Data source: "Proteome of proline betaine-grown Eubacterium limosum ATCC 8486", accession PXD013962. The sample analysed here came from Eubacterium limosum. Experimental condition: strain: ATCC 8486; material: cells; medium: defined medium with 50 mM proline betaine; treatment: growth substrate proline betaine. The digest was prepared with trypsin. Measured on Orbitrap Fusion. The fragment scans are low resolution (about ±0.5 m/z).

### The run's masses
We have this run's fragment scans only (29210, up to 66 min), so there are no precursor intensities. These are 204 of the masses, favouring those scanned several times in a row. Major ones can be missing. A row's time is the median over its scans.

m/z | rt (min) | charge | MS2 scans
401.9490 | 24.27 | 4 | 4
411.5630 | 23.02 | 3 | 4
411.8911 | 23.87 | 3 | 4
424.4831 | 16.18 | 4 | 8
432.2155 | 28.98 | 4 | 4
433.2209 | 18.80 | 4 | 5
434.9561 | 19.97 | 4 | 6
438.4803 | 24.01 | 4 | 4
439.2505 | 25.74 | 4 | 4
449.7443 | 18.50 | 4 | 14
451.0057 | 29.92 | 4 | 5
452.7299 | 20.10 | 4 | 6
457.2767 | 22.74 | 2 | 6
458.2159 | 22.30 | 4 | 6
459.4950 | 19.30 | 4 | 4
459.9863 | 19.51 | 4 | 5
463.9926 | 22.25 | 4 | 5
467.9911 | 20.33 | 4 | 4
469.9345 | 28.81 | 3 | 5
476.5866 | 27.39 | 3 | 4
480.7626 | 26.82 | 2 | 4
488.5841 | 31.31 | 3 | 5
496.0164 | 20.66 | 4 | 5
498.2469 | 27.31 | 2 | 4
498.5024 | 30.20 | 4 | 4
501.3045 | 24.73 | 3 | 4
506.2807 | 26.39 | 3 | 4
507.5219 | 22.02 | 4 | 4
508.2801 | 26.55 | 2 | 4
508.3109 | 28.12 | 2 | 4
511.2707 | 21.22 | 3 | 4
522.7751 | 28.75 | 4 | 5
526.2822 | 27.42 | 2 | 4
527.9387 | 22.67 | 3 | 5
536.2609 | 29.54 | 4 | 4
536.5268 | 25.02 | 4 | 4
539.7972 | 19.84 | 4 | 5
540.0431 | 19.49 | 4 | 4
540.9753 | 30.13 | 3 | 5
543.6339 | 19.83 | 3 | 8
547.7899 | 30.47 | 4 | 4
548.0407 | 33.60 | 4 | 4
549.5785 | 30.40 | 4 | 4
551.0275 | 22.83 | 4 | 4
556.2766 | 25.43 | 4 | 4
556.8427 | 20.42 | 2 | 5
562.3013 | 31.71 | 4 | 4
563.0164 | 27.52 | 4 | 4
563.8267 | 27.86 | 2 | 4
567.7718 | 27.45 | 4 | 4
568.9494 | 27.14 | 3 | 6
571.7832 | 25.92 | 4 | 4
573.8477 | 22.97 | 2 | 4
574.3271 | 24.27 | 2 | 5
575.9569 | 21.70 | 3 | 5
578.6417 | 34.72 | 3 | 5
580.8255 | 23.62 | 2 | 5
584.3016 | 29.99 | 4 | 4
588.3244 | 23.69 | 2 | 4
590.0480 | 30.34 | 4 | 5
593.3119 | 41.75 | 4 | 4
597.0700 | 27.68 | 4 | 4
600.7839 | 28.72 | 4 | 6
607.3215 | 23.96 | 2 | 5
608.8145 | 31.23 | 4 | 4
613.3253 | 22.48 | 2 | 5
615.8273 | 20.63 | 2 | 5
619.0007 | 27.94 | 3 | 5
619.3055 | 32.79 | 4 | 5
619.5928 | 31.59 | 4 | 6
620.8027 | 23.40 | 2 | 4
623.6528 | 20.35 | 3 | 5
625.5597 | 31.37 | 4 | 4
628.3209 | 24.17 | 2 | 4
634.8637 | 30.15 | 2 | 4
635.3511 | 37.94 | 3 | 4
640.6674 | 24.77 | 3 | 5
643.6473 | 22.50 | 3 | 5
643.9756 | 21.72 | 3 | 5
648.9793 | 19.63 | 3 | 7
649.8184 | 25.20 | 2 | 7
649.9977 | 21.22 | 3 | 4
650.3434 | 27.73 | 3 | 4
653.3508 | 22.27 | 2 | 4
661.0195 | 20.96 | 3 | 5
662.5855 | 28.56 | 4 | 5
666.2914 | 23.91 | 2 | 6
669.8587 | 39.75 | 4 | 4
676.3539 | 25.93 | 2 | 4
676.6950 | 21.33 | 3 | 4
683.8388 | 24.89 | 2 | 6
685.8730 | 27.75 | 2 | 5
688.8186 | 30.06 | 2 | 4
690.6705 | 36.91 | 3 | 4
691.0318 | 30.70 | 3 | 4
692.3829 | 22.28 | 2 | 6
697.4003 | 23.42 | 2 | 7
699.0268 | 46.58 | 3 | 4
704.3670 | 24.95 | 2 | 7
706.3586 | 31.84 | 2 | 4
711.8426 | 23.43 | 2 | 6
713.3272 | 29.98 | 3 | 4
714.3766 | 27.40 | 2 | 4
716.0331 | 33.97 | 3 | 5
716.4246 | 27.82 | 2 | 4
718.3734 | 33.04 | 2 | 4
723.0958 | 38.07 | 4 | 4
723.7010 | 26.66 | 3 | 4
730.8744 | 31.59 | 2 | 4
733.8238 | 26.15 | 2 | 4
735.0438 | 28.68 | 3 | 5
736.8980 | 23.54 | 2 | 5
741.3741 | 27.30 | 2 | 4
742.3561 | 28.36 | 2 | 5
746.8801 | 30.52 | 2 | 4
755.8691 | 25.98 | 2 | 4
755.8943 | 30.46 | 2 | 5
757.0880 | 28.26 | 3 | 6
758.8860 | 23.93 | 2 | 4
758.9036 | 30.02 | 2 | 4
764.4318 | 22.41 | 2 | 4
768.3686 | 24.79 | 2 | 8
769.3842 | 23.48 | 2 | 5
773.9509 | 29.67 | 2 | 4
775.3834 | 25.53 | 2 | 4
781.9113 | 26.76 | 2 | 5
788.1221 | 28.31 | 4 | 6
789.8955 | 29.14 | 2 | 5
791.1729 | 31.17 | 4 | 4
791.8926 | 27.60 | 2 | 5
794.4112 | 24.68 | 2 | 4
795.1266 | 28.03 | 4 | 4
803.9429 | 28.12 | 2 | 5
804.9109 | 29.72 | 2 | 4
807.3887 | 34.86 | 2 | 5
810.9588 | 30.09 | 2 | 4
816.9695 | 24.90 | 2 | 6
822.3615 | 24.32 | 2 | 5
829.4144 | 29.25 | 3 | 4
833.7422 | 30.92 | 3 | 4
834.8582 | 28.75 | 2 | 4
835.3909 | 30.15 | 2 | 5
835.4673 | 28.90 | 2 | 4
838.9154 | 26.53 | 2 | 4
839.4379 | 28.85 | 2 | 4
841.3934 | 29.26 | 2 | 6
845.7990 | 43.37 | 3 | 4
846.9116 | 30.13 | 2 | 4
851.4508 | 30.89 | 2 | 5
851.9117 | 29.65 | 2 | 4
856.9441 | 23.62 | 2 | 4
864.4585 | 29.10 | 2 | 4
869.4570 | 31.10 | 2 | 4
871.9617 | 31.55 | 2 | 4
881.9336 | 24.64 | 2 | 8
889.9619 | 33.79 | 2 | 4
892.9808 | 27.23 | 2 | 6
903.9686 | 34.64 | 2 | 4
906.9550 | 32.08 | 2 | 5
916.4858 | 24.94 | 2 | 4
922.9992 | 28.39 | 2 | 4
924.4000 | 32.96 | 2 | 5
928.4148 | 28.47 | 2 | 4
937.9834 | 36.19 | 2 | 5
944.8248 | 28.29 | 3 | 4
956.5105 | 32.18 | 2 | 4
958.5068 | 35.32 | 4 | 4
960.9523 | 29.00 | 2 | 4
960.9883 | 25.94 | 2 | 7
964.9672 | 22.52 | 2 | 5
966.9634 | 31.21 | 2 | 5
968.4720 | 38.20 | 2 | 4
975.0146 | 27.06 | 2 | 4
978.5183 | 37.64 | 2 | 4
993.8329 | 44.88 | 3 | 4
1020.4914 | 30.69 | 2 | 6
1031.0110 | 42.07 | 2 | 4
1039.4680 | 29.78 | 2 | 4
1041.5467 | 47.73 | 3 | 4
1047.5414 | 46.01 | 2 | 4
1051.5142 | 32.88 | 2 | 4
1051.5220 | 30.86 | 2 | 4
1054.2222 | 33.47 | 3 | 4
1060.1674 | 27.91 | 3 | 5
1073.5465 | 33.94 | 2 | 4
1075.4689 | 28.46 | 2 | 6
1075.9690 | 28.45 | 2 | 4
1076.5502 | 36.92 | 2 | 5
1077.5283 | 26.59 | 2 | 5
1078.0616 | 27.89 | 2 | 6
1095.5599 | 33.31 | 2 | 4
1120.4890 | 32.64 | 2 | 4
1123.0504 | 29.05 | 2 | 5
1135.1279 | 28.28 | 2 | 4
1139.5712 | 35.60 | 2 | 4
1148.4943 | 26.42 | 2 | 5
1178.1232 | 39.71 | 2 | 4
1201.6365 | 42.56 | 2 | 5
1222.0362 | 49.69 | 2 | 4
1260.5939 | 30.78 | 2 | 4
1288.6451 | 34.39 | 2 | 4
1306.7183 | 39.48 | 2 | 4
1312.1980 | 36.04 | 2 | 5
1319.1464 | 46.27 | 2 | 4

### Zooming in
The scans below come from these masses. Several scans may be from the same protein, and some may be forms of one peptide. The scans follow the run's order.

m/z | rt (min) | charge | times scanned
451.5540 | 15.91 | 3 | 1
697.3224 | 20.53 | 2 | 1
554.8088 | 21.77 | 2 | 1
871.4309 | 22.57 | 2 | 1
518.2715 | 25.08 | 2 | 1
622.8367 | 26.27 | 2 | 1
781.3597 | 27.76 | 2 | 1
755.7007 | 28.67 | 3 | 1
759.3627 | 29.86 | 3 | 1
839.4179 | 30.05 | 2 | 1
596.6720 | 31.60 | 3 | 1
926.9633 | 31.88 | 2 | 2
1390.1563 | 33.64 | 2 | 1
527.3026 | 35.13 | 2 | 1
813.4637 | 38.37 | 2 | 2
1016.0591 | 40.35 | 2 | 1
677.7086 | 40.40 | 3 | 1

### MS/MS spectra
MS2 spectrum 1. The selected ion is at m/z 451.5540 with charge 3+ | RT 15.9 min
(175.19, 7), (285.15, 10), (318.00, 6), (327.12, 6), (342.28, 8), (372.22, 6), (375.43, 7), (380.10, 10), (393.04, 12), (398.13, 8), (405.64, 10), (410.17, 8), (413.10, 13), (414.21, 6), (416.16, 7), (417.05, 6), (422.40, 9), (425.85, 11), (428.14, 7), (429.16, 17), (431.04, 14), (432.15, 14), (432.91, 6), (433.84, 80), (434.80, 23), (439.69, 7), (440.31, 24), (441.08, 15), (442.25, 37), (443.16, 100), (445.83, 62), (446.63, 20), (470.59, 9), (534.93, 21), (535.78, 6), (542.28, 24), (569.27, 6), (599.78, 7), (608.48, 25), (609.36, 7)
Identified fragments: 175.19 [y1] | 285.15 [b2 or b5++] | 342.28 [b6++] | 380.10 [b3-H2O] | 393.04 [y6++] | 398.13 [b3] | 413.10 [y3] | 445.83 [precursor-H2O+++] | 470.59 [b8++] | 534.93 [y9++] | 542.28 [y4] | 569.27 [b5] | 608.48 [y10++]
Best candidate: HFLGNNQETHR
Match probability: 0.99
Source protein: Glycosyl hydrolase (B2M23_12745, A0AAC9QUS3)

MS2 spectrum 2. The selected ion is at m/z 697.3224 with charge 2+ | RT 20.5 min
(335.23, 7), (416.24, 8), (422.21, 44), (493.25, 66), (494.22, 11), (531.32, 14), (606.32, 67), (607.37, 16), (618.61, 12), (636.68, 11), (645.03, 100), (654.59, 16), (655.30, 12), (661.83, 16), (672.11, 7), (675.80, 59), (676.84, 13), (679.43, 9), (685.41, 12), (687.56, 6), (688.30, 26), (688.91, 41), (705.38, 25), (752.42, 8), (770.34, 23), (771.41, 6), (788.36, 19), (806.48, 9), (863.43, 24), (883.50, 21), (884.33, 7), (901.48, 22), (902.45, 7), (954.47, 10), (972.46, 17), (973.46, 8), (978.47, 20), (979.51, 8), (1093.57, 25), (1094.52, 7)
Identified fragments: 335.23 [y2] | 416.24 [b5] | 422.21 [y3] | 493.25 [y4] | 494.22 [y4 isotope] | 531.32 [b6] | 606.32 [y5] | 607.37 [y5 isotope] | 661.83 [y13++] | 688.30 [precursor-H2O++] | 705.38 [y6] | 770.34 [b9-H2O] | 771.41 [b9-H2O isotope] | 788.36 [b9] | 806.48 [y7] | 863.43 [y8] | 883.50 [b10-H2O] | 884.33 [b10-H2O isotope] | 901.48 [b10] | 902.45 [b10 isotope] | 954.47 [b11-H2O] | 972.46 [b11] | 973.46 [b11 isotope] | 978.47 [y9] | 979.51 [y9 isotope] | 1093.57 [y10] | 1094.52 [y10 isotope]
Best candidate: ASAADDGTVIASC[Carbamidomethyl]R
Match probability: 0.99
Source protein: Glycosyl hydrolase (B2M23_12745, A0AAC9QUS3)

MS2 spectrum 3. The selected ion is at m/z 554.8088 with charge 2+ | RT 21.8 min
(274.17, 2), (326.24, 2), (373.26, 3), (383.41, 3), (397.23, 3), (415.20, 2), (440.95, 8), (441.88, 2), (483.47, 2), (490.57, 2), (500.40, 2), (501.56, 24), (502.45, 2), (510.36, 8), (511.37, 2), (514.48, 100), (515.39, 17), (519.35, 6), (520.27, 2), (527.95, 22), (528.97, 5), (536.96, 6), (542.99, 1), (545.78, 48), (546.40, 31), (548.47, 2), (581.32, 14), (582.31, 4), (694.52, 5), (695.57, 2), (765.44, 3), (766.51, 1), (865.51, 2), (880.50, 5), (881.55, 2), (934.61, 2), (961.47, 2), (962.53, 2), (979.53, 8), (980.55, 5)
Identified fragments: 274.17 [y2] | 326.24 [b3-H2O] | 373.26 [y3] | 383.41 [y7++] | 397.23 [b4-H2O] | 415.20 [b4] | 440.95 [y8++] | 510.36 [y4] | 511.37 [y4 isotope] | 545.78 [precursor-H2O++] | 581.32 [y5] | 694.52 [y6] | 695.57 [y6 isotope] | 765.44 [y7] | 766.51 [y7 isotope] | 880.50 [y8] | 881.55 [y8 isotope] | 961.47 [y9-H2O] | 979.53 [y9] | 980.55 [y9 isotope]
Best candidate: EVDAIAHVVR
Match probability: 0.99
Source protein: Ribosome-binding ATPase YchF (ychF, A0AAC9W4F8)

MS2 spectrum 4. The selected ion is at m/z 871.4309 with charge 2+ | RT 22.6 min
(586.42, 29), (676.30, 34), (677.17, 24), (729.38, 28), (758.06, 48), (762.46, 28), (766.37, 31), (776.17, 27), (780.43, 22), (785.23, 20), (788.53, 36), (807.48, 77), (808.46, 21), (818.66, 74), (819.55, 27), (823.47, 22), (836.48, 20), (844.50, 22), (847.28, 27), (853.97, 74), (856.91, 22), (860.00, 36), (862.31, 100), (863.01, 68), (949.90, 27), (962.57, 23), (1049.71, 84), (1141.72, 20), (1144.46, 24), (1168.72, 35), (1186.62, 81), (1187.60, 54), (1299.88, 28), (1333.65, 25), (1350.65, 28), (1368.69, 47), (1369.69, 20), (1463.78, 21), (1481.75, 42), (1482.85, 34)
Identified fragments: 758.06 [y13++] | 762.46 [b7-H2O] | 780.43 [b7] | 847.28 [y7] | 862.31 [precursor-H2O++] | 962.57 [y8] | 1049.71 [y9] | 1168.72 [b10] | 1186.62 [y10] | 1187.60 [y10 isotope] | 1299.88 [y11] | 1350.65 [b12-H2O] | 1368.69 [b12] | 1369.69 [b12 isotope] | 1463.78 [b13-H2O] | 1481.75 [b13] | 1482.85 [b13 isotope]
Best candidate: LNNTLHSDC[Carbamidomethyl]IAEINK
Match probability: 0.99
Source protein: Phosphate-specific transport system accessory protein PhoU (phoU, A0AAC9QY49)

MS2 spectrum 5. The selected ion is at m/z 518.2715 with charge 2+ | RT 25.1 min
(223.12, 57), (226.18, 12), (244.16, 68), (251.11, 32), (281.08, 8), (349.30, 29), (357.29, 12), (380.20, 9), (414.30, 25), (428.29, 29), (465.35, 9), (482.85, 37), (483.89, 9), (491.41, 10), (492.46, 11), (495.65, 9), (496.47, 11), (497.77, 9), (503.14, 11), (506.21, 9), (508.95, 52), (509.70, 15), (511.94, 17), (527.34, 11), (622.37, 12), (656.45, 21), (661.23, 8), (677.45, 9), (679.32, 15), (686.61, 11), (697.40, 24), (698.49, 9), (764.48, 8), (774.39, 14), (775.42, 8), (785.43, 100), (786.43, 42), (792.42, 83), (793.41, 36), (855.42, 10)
Identified fragments: 223.12 [a2] | 226.18 [y2-H2O] | 244.16 [y2] | 251.11 [b2] | 357.29 [y3] | 380.20 [b3] | 414.30 [y4] | 508.95 [precursor-H2O++] | 527.34 [y5] | 622.37 [b5] | 656.45 [y6] | 661.23 [b6-H2O] | 679.32 [b6] | 774.39 [b7-H2O] | 775.42 [b7-H2O isotope] | 785.43 [y7] | 786.43 [y7 isotope] | 792.42 [b7] | 793.41 [b7 isotope]
Best candidate: SYEELGIPK
Match probability: 0.99
Source protein: Glycosyl hydrolase (B2M23_12745, A0AAC9QUS3)

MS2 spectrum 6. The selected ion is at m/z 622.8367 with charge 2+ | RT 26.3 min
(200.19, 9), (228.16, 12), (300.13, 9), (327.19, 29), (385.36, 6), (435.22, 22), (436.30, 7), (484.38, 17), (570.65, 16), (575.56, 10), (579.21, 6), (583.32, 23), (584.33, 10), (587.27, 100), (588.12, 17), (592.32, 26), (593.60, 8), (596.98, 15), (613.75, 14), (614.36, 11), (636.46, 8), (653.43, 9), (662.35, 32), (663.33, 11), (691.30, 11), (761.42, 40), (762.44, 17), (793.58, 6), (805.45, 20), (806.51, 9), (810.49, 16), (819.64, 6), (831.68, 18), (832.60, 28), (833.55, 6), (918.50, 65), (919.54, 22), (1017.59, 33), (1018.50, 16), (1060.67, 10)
Identified fragments: 300.13 [b3] | 385.36 [a4] | 435.22 [y3] | 436.30 [y3 isotope] | 484.38 [b5] | 583.32 [b6] | 584.33 [b6 isotope] | 613.75 [precursor-H2O++] | 662.35 [y5] | 663.33 [y5 isotope] | 761.42 [y6] | 762.44 [y6 isotope] | 793.58 [b8-NH3] | 810.49 [b8] | 832.60 [y7] | 833.55 [y7 isotope] | 1060.67 [y9]
Best candidate: IADLAVNIC[Carbamidomethyl]QK
Match probability: 0.99
Source protein: Phosphate-specific transport system accessory protein PhoU (phoU, A0AAC9QY49)

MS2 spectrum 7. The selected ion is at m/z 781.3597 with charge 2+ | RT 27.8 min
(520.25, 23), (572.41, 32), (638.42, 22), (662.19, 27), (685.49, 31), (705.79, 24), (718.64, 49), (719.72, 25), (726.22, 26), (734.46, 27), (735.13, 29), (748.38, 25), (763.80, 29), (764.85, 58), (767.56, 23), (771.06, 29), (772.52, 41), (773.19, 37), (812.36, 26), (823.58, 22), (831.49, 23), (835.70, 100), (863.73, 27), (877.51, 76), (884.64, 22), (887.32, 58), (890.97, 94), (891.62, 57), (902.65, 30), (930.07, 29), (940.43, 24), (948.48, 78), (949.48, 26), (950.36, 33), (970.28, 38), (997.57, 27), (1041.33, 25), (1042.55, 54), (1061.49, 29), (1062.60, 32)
Identified fragments: 520.25 [y4] | 685.49 [b6] | 748.38 [y6] | 772.52 [precursor-H2O++] | 877.51 [y7] | 948.48 [y8] | 949.48 [y8 isotope] | 1042.55 [b9] | 1061.49 [y9]
Best candidate: IEEEIAELDDEEK
Match probability: 0.90
Source protein: Ribosome-binding ATPase YchF (ychF, A0AAC9W4F8)

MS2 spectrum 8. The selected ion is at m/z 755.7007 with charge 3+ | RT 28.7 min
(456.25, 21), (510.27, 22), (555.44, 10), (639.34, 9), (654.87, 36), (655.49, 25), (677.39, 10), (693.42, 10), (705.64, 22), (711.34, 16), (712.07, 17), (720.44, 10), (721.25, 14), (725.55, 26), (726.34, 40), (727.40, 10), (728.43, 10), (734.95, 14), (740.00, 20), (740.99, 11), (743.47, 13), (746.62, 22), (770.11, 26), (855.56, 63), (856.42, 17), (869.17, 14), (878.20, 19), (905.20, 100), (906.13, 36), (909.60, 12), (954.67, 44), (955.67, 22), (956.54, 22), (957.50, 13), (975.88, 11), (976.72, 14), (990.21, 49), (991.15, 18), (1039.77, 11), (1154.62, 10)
Identified fragments: 456.25 [b5] | 510.27 [y4] | 555.44 [b6] | 639.34 [y5] | 654.87 [y11++] | 705.64 [b14++] | 711.34 [y12++] | 726.34 [y6] | 727.40 [y6 isotope] | 740.00 [y13++] | 770.11 [b15++] | 855.56 [y15++] | 869.17 [b17-H2O++] | 878.20 [b17++] | 905.20 [y16++] | 954.67 [y17++] | 956.54 [b10] | 957.50 [b10 isotope] | 990.21 [y18++] | 1039.77 [y19++]
Best candidate: ADVAVVC[Carbamidomethyl]AGLPDKLESEGYDR picked at isotope +1
Match probability: 0.99
Source protein: Glycosyl hydrolase (B2M23_12745, A0AAC9QUS3)

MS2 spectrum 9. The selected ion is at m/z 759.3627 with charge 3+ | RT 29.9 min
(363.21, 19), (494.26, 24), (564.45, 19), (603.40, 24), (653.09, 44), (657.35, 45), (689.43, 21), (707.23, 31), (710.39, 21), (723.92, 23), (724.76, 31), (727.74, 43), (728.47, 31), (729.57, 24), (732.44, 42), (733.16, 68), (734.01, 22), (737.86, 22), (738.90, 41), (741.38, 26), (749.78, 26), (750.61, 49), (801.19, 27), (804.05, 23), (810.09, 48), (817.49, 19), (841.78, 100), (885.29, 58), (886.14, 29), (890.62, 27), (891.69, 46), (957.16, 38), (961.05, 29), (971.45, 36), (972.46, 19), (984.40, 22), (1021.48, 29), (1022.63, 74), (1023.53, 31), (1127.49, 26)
Identified fragments: none
Best candidate: unassigned

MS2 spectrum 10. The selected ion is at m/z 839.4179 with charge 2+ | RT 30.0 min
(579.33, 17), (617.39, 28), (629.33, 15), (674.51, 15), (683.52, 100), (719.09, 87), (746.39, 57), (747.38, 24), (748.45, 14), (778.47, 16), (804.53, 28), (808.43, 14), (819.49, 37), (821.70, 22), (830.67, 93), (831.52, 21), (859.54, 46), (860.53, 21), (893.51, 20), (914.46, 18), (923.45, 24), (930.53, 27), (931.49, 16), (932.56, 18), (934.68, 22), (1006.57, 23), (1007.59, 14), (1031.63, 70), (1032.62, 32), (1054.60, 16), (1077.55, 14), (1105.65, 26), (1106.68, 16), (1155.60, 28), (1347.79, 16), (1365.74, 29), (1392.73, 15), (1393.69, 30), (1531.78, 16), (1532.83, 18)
Identified fragments: 617.39 [y5] | 629.33 [b6-H2O] | 746.39 [y6] | 747.38 [y6 isotope] | 748.45 [b7] | 819.49 [b8] | 830.67 [precursor-H2O++] | 859.54 [y7] | 860.53 [y7 isotope] | 914.46 [b9-H2O] | 930.53 [y8] | 931.49 [y8 isotope] | 932.56 [b9] | 1031.63 [y9] | 1032.62 [y9 isotope] | 1531.78 [b14] | 1532.83 [b14 isotope]
Best candidate: MLSDSITALEEQNVK
Match probability: 0.90
Source protein: Phosphate-specific transport system accessory protein PhoU (phoU, A0AAC9QY49)

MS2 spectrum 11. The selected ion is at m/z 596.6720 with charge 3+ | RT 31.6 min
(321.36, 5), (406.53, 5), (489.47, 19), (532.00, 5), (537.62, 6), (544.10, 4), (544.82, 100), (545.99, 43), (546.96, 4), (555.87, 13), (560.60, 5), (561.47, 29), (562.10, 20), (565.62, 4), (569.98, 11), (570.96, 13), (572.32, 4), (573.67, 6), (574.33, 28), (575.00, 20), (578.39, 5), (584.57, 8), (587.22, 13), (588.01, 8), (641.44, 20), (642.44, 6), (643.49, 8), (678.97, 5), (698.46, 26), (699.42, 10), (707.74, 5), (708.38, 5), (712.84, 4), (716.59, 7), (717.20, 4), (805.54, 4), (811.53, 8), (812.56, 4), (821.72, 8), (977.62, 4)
Identified fragments: 321.36 [y6++] | 489.47 [b10++] | 574.33 [b12++] | 641.44 [y6] | 698.46 [y7] | 699.42 [y7 isotope] | 811.53 [y8] | 821.72 [b17++] | 977.62 [b10]
Best candidate: EAHAAGVDLILGPGLNIK
Match probability: 0.90
Source protein: Glycosyl hydrolase (B2M23_12745, A0AAC9QUS3)

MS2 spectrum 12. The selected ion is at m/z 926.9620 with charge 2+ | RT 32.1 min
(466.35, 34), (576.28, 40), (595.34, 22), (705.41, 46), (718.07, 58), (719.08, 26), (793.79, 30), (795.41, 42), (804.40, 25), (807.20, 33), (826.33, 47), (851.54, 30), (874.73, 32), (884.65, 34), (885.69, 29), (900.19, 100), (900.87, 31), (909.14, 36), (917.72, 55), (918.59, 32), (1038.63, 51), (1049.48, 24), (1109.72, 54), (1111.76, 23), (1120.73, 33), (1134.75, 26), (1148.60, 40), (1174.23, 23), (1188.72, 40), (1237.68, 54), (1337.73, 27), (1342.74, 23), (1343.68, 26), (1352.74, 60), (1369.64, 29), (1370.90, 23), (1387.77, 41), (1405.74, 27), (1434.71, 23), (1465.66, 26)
Identified fragments: 576.28 [y6] | 705.41 [y7] | 804.40 [y8] | 1049.48 [b9] | 1148.60 [b10] | 1337.73 [y12] | 1387.77 [b13-H2O] | 1405.74 [b13]
Best candidate: AEITTYEQLVEAGSDVK
Match probability: 0.90
Source protein: Ribosome-binding ATPase YchF (ychF, A0AAC9W4F8)

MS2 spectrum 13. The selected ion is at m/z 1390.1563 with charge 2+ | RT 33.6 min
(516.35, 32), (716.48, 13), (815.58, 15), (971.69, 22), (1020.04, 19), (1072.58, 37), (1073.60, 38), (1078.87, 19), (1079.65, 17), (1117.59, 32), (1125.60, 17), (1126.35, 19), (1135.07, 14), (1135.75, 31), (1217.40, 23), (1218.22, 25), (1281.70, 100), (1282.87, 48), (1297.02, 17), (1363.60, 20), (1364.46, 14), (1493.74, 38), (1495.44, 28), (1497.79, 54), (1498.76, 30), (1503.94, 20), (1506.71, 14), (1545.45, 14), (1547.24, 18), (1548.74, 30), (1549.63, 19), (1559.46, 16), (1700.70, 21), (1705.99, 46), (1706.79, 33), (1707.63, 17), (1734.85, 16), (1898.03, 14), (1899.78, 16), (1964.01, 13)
Identified fragments: 516.35 [y4] | 716.48 [y6] | 815.58 [y7] | 971.69 [y9] | 1281.70 [y12] | 1282.87 [y12 isotope] | 1497.79 [b14] | 1498.76 [b14 isotope] | 1964.01 [b19]
Best candidate: AGAESANYPFC[Carbamidomethyl]TIDPNVGVVTVPDER picked at isotope +1
Match probability: 0.60
Source protein: Ribosome-binding ATPase YchF (ychF, A0AAC9W4F8), if the peptide is right

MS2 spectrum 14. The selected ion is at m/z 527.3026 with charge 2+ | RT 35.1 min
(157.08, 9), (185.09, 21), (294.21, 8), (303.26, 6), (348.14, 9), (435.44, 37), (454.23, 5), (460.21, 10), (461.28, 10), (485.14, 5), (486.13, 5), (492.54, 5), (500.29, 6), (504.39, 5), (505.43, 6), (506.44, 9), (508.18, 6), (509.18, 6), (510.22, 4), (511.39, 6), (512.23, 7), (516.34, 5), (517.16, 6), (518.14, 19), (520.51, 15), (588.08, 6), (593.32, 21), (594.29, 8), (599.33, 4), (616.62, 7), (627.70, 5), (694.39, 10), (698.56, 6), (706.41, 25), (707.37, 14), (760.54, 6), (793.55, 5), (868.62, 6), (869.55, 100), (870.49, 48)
Identified fragments: 157.08 [a2] | 185.09 [b2] | 294.21 [y2] | 348.14 [b3] | 435.44 [y7++] | 461.28 [b4] | 518.14 [precursor-H2O++] | 593.32 [y5] | 594.29 [y5 isotope] | 706.41 [y6] | 707.37 [y6 isotope] | 760.54 [b7] | 869.55 [y7] | 870.49 [y7 isotope]
Best candidate: ALYLDALFK
Match probability: 0.99
Source protein: DEAD/DEAH box helicase (B2M23_17955, A0AAC9W429)

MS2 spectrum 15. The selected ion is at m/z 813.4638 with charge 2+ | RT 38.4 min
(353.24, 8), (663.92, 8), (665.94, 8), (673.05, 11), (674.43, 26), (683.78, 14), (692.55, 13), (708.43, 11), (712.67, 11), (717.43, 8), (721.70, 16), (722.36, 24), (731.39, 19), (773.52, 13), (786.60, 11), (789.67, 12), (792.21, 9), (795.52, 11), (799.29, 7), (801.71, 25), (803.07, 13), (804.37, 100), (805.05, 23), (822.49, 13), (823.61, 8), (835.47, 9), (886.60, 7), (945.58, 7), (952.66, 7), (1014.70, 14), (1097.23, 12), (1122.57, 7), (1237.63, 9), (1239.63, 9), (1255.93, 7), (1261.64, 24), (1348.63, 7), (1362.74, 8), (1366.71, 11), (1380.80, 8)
Identified fragments: 353.24 [b3-H2O] | 674.43 [y6] | 692.55 [y12++] | 722.36 [b6-H2O] | 773.52 [y7] | 804.37 [precursor-H2O++] | 835.47 [b7-H2O] | 886.60 [y8] | 952.66 [b8] | 1014.70 [y9] | 1255.93 [y11] | 1362.74 [b12-H2O] | 1380.80 [b12]
Best candidate: EIQLQQIVSEVIAR
Match probability: 0.99
Source protein: Phosphate-specific transport system accessory protein PhoU (phoU, A0AAC9QY49)

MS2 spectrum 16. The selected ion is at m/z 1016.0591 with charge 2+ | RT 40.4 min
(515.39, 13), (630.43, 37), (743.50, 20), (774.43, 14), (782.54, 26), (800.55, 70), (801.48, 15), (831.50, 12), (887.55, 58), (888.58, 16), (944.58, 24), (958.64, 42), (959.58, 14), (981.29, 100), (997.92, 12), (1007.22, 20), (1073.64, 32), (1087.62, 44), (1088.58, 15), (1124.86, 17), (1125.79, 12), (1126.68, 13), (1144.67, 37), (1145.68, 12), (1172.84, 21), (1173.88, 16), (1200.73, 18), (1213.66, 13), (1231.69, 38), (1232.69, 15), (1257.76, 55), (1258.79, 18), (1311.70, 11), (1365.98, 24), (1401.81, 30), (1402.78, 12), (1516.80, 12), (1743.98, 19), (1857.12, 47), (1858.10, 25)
Identified fragments: 515.39 [y4] | 630.43 [y5] | 743.50 [y6] | 774.43 [b7] | 782.54 [y7-H2O] | 800.55 [y7] | 801.48 [y7 isotope] | 831.50 [b8] | 887.55 [y8] | 888.58 [y8 isotope] | 944.58 [b9] | 958.64 [y9] | 959.58 [y9 isotope] | 1007.22 [precursor-H2O++] | 1073.64 [b10] | 1087.62 [y10] | 1088.58 [y10 isotope] | 1126.68 [b11-H2O] | 1144.67 [b11] | 1145.68 [b11 isotope] | 1200.73 [y11] | 1213.66 [b12-H2O] | 1231.69 [b12] | 1232.69 [b12 isotope] | 1257.76 [y12] | 1258.79 [y12 isotope] | 1401.81 [b14] | 1402.78 [b14 isotope] | 1516.80 [b15] | 1743.98 [b17] | 1857.12 [b18] | 1858.10 [b18 isotope]
Best candidate: ALFLTDLGLEASGLDQVIR
Match probability: 0.99
Source protein: Ribosome-binding ATPase YchF (ychF, A0AAC9W4F8)

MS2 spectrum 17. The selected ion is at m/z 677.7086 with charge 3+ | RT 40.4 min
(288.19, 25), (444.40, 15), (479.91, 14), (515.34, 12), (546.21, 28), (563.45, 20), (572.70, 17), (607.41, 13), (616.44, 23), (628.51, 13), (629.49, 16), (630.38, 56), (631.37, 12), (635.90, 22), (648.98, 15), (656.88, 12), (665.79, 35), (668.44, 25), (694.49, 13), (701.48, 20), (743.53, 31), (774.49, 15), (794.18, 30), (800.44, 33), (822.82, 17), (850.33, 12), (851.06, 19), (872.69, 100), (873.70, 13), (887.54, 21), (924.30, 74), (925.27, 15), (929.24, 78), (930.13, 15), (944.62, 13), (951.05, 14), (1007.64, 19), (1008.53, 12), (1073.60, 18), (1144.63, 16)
Same neutral mass as scan 16, in a different charge state and at about the same time. The peaks in common include that scan's b7, b9, b10, b11, y4, y5, y7 and y8.
Identified fragments: 288.19 [y2] | 444.40 [y8++] | 479.91 [y9++] | 515.34 [y4] | 546.21 [b5] | 572.70 [b11++] | 607.41 [b12-H2O++] | 616.44 [b12++] | 629.49 [y12++] | 630.38 [y5] | 631.37 [y5 isotope] | 635.90 [b13-H2O++] | 701.48 [b14++] | 743.53 [y6 or y14++] | 774.49 [b7] | 794.18 [y15++] | 800.44 [y7] | 822.82 [b16++] | 850.33 [y16++] | 872.69 [b17++] | 887.54 [y8] | 924.30 [y17++] | 929.24 [b18++] | 944.62 [b9] | 1073.60 [b10] | 1144.63 [b11]
Best candidate: ALFLTDLGLEASGLDQVIR
Match probability: 0.99
Source protein: Ribosome-binding ATPase YchF (ychF, A0AAC9W4F8)

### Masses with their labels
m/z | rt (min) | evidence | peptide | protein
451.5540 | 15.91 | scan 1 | HFLGNNQETHR | Glycosyl hydrolase (A0AAC9QUS3)
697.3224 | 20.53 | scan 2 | ASAADDGTVIASC[Carbamidomethyl]R | Glycosyl hydrolase (A0AAC9QUS3)
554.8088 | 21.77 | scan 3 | EVDAIAHVVR | ychF
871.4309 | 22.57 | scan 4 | LNNTLHSDC[Carbamidomethyl]IAEINK | phoU
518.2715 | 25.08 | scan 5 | SYEELGIPK | Glycosyl hydrolase (A0AAC9QUS3)
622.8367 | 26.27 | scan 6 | IADLAVNIC[Carbamidomethyl]QK | phoU
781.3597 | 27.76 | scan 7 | IEEEIAELDDEEK | ychF
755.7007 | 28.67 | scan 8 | ADVAVVC[Carbamidomethyl]AGLPDKLESEGYDR picked at isotope +1 | Glycosyl hydrolase (A0AAC9QUS3)
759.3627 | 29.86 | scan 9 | unknown | -
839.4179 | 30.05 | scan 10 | MLSDSITALEEQNVK | phoU
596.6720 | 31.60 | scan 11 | EAHAAGVDLILGPGLNIK | Glycosyl hydrolase (A0AAC9QUS3)
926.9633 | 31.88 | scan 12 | AEITTYEQLVEAGSDVK | ychF
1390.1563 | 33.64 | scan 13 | AGAESANYPFC[Carbamidomethyl]TIDPNVGVVTVPDER picked at isotope +1 (uncertain) | ychF, if the peptide is right
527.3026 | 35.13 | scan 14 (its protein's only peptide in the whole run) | ALYLDALFK | DEAD/DEAH box helicase (A0AAC9W429) (rests on one peptide)
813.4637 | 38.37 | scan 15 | EIQLQQIVSEVIAR | phoU
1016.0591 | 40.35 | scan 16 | ALFLTDLGLEASGLDQVIR | ychF
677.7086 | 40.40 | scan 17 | ALFLTDLGLEASGLDQVIR | ychF

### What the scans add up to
- Scans 1, 2, 5, 8 and 11: 5 peptides of Glycosyl hydrolase (B2M23_12745, A0AAC9QUS3). These scans cover residues 32-40, 97-114, 155-165, 411-431 and 567-580 of its 873 residues.
- Scans 3, 7, 12, 16 and 17: 4 peptides of Ribosome-binding ATPase YchF (ychF, A0AAC9W4F8). These scans cover residues 94-103, 238-269 and 317-333 of its 361 residues. Scan 13 may belong here too.
- Scans 4, 6, 10 and 15: 4 peptides of Phosphate-specific transport system accessory protein PhoU (phoU, A0AAC9QY49). These scans cover residues 26-40, 56-69, 93-103 and 158-172 of its 225 residues.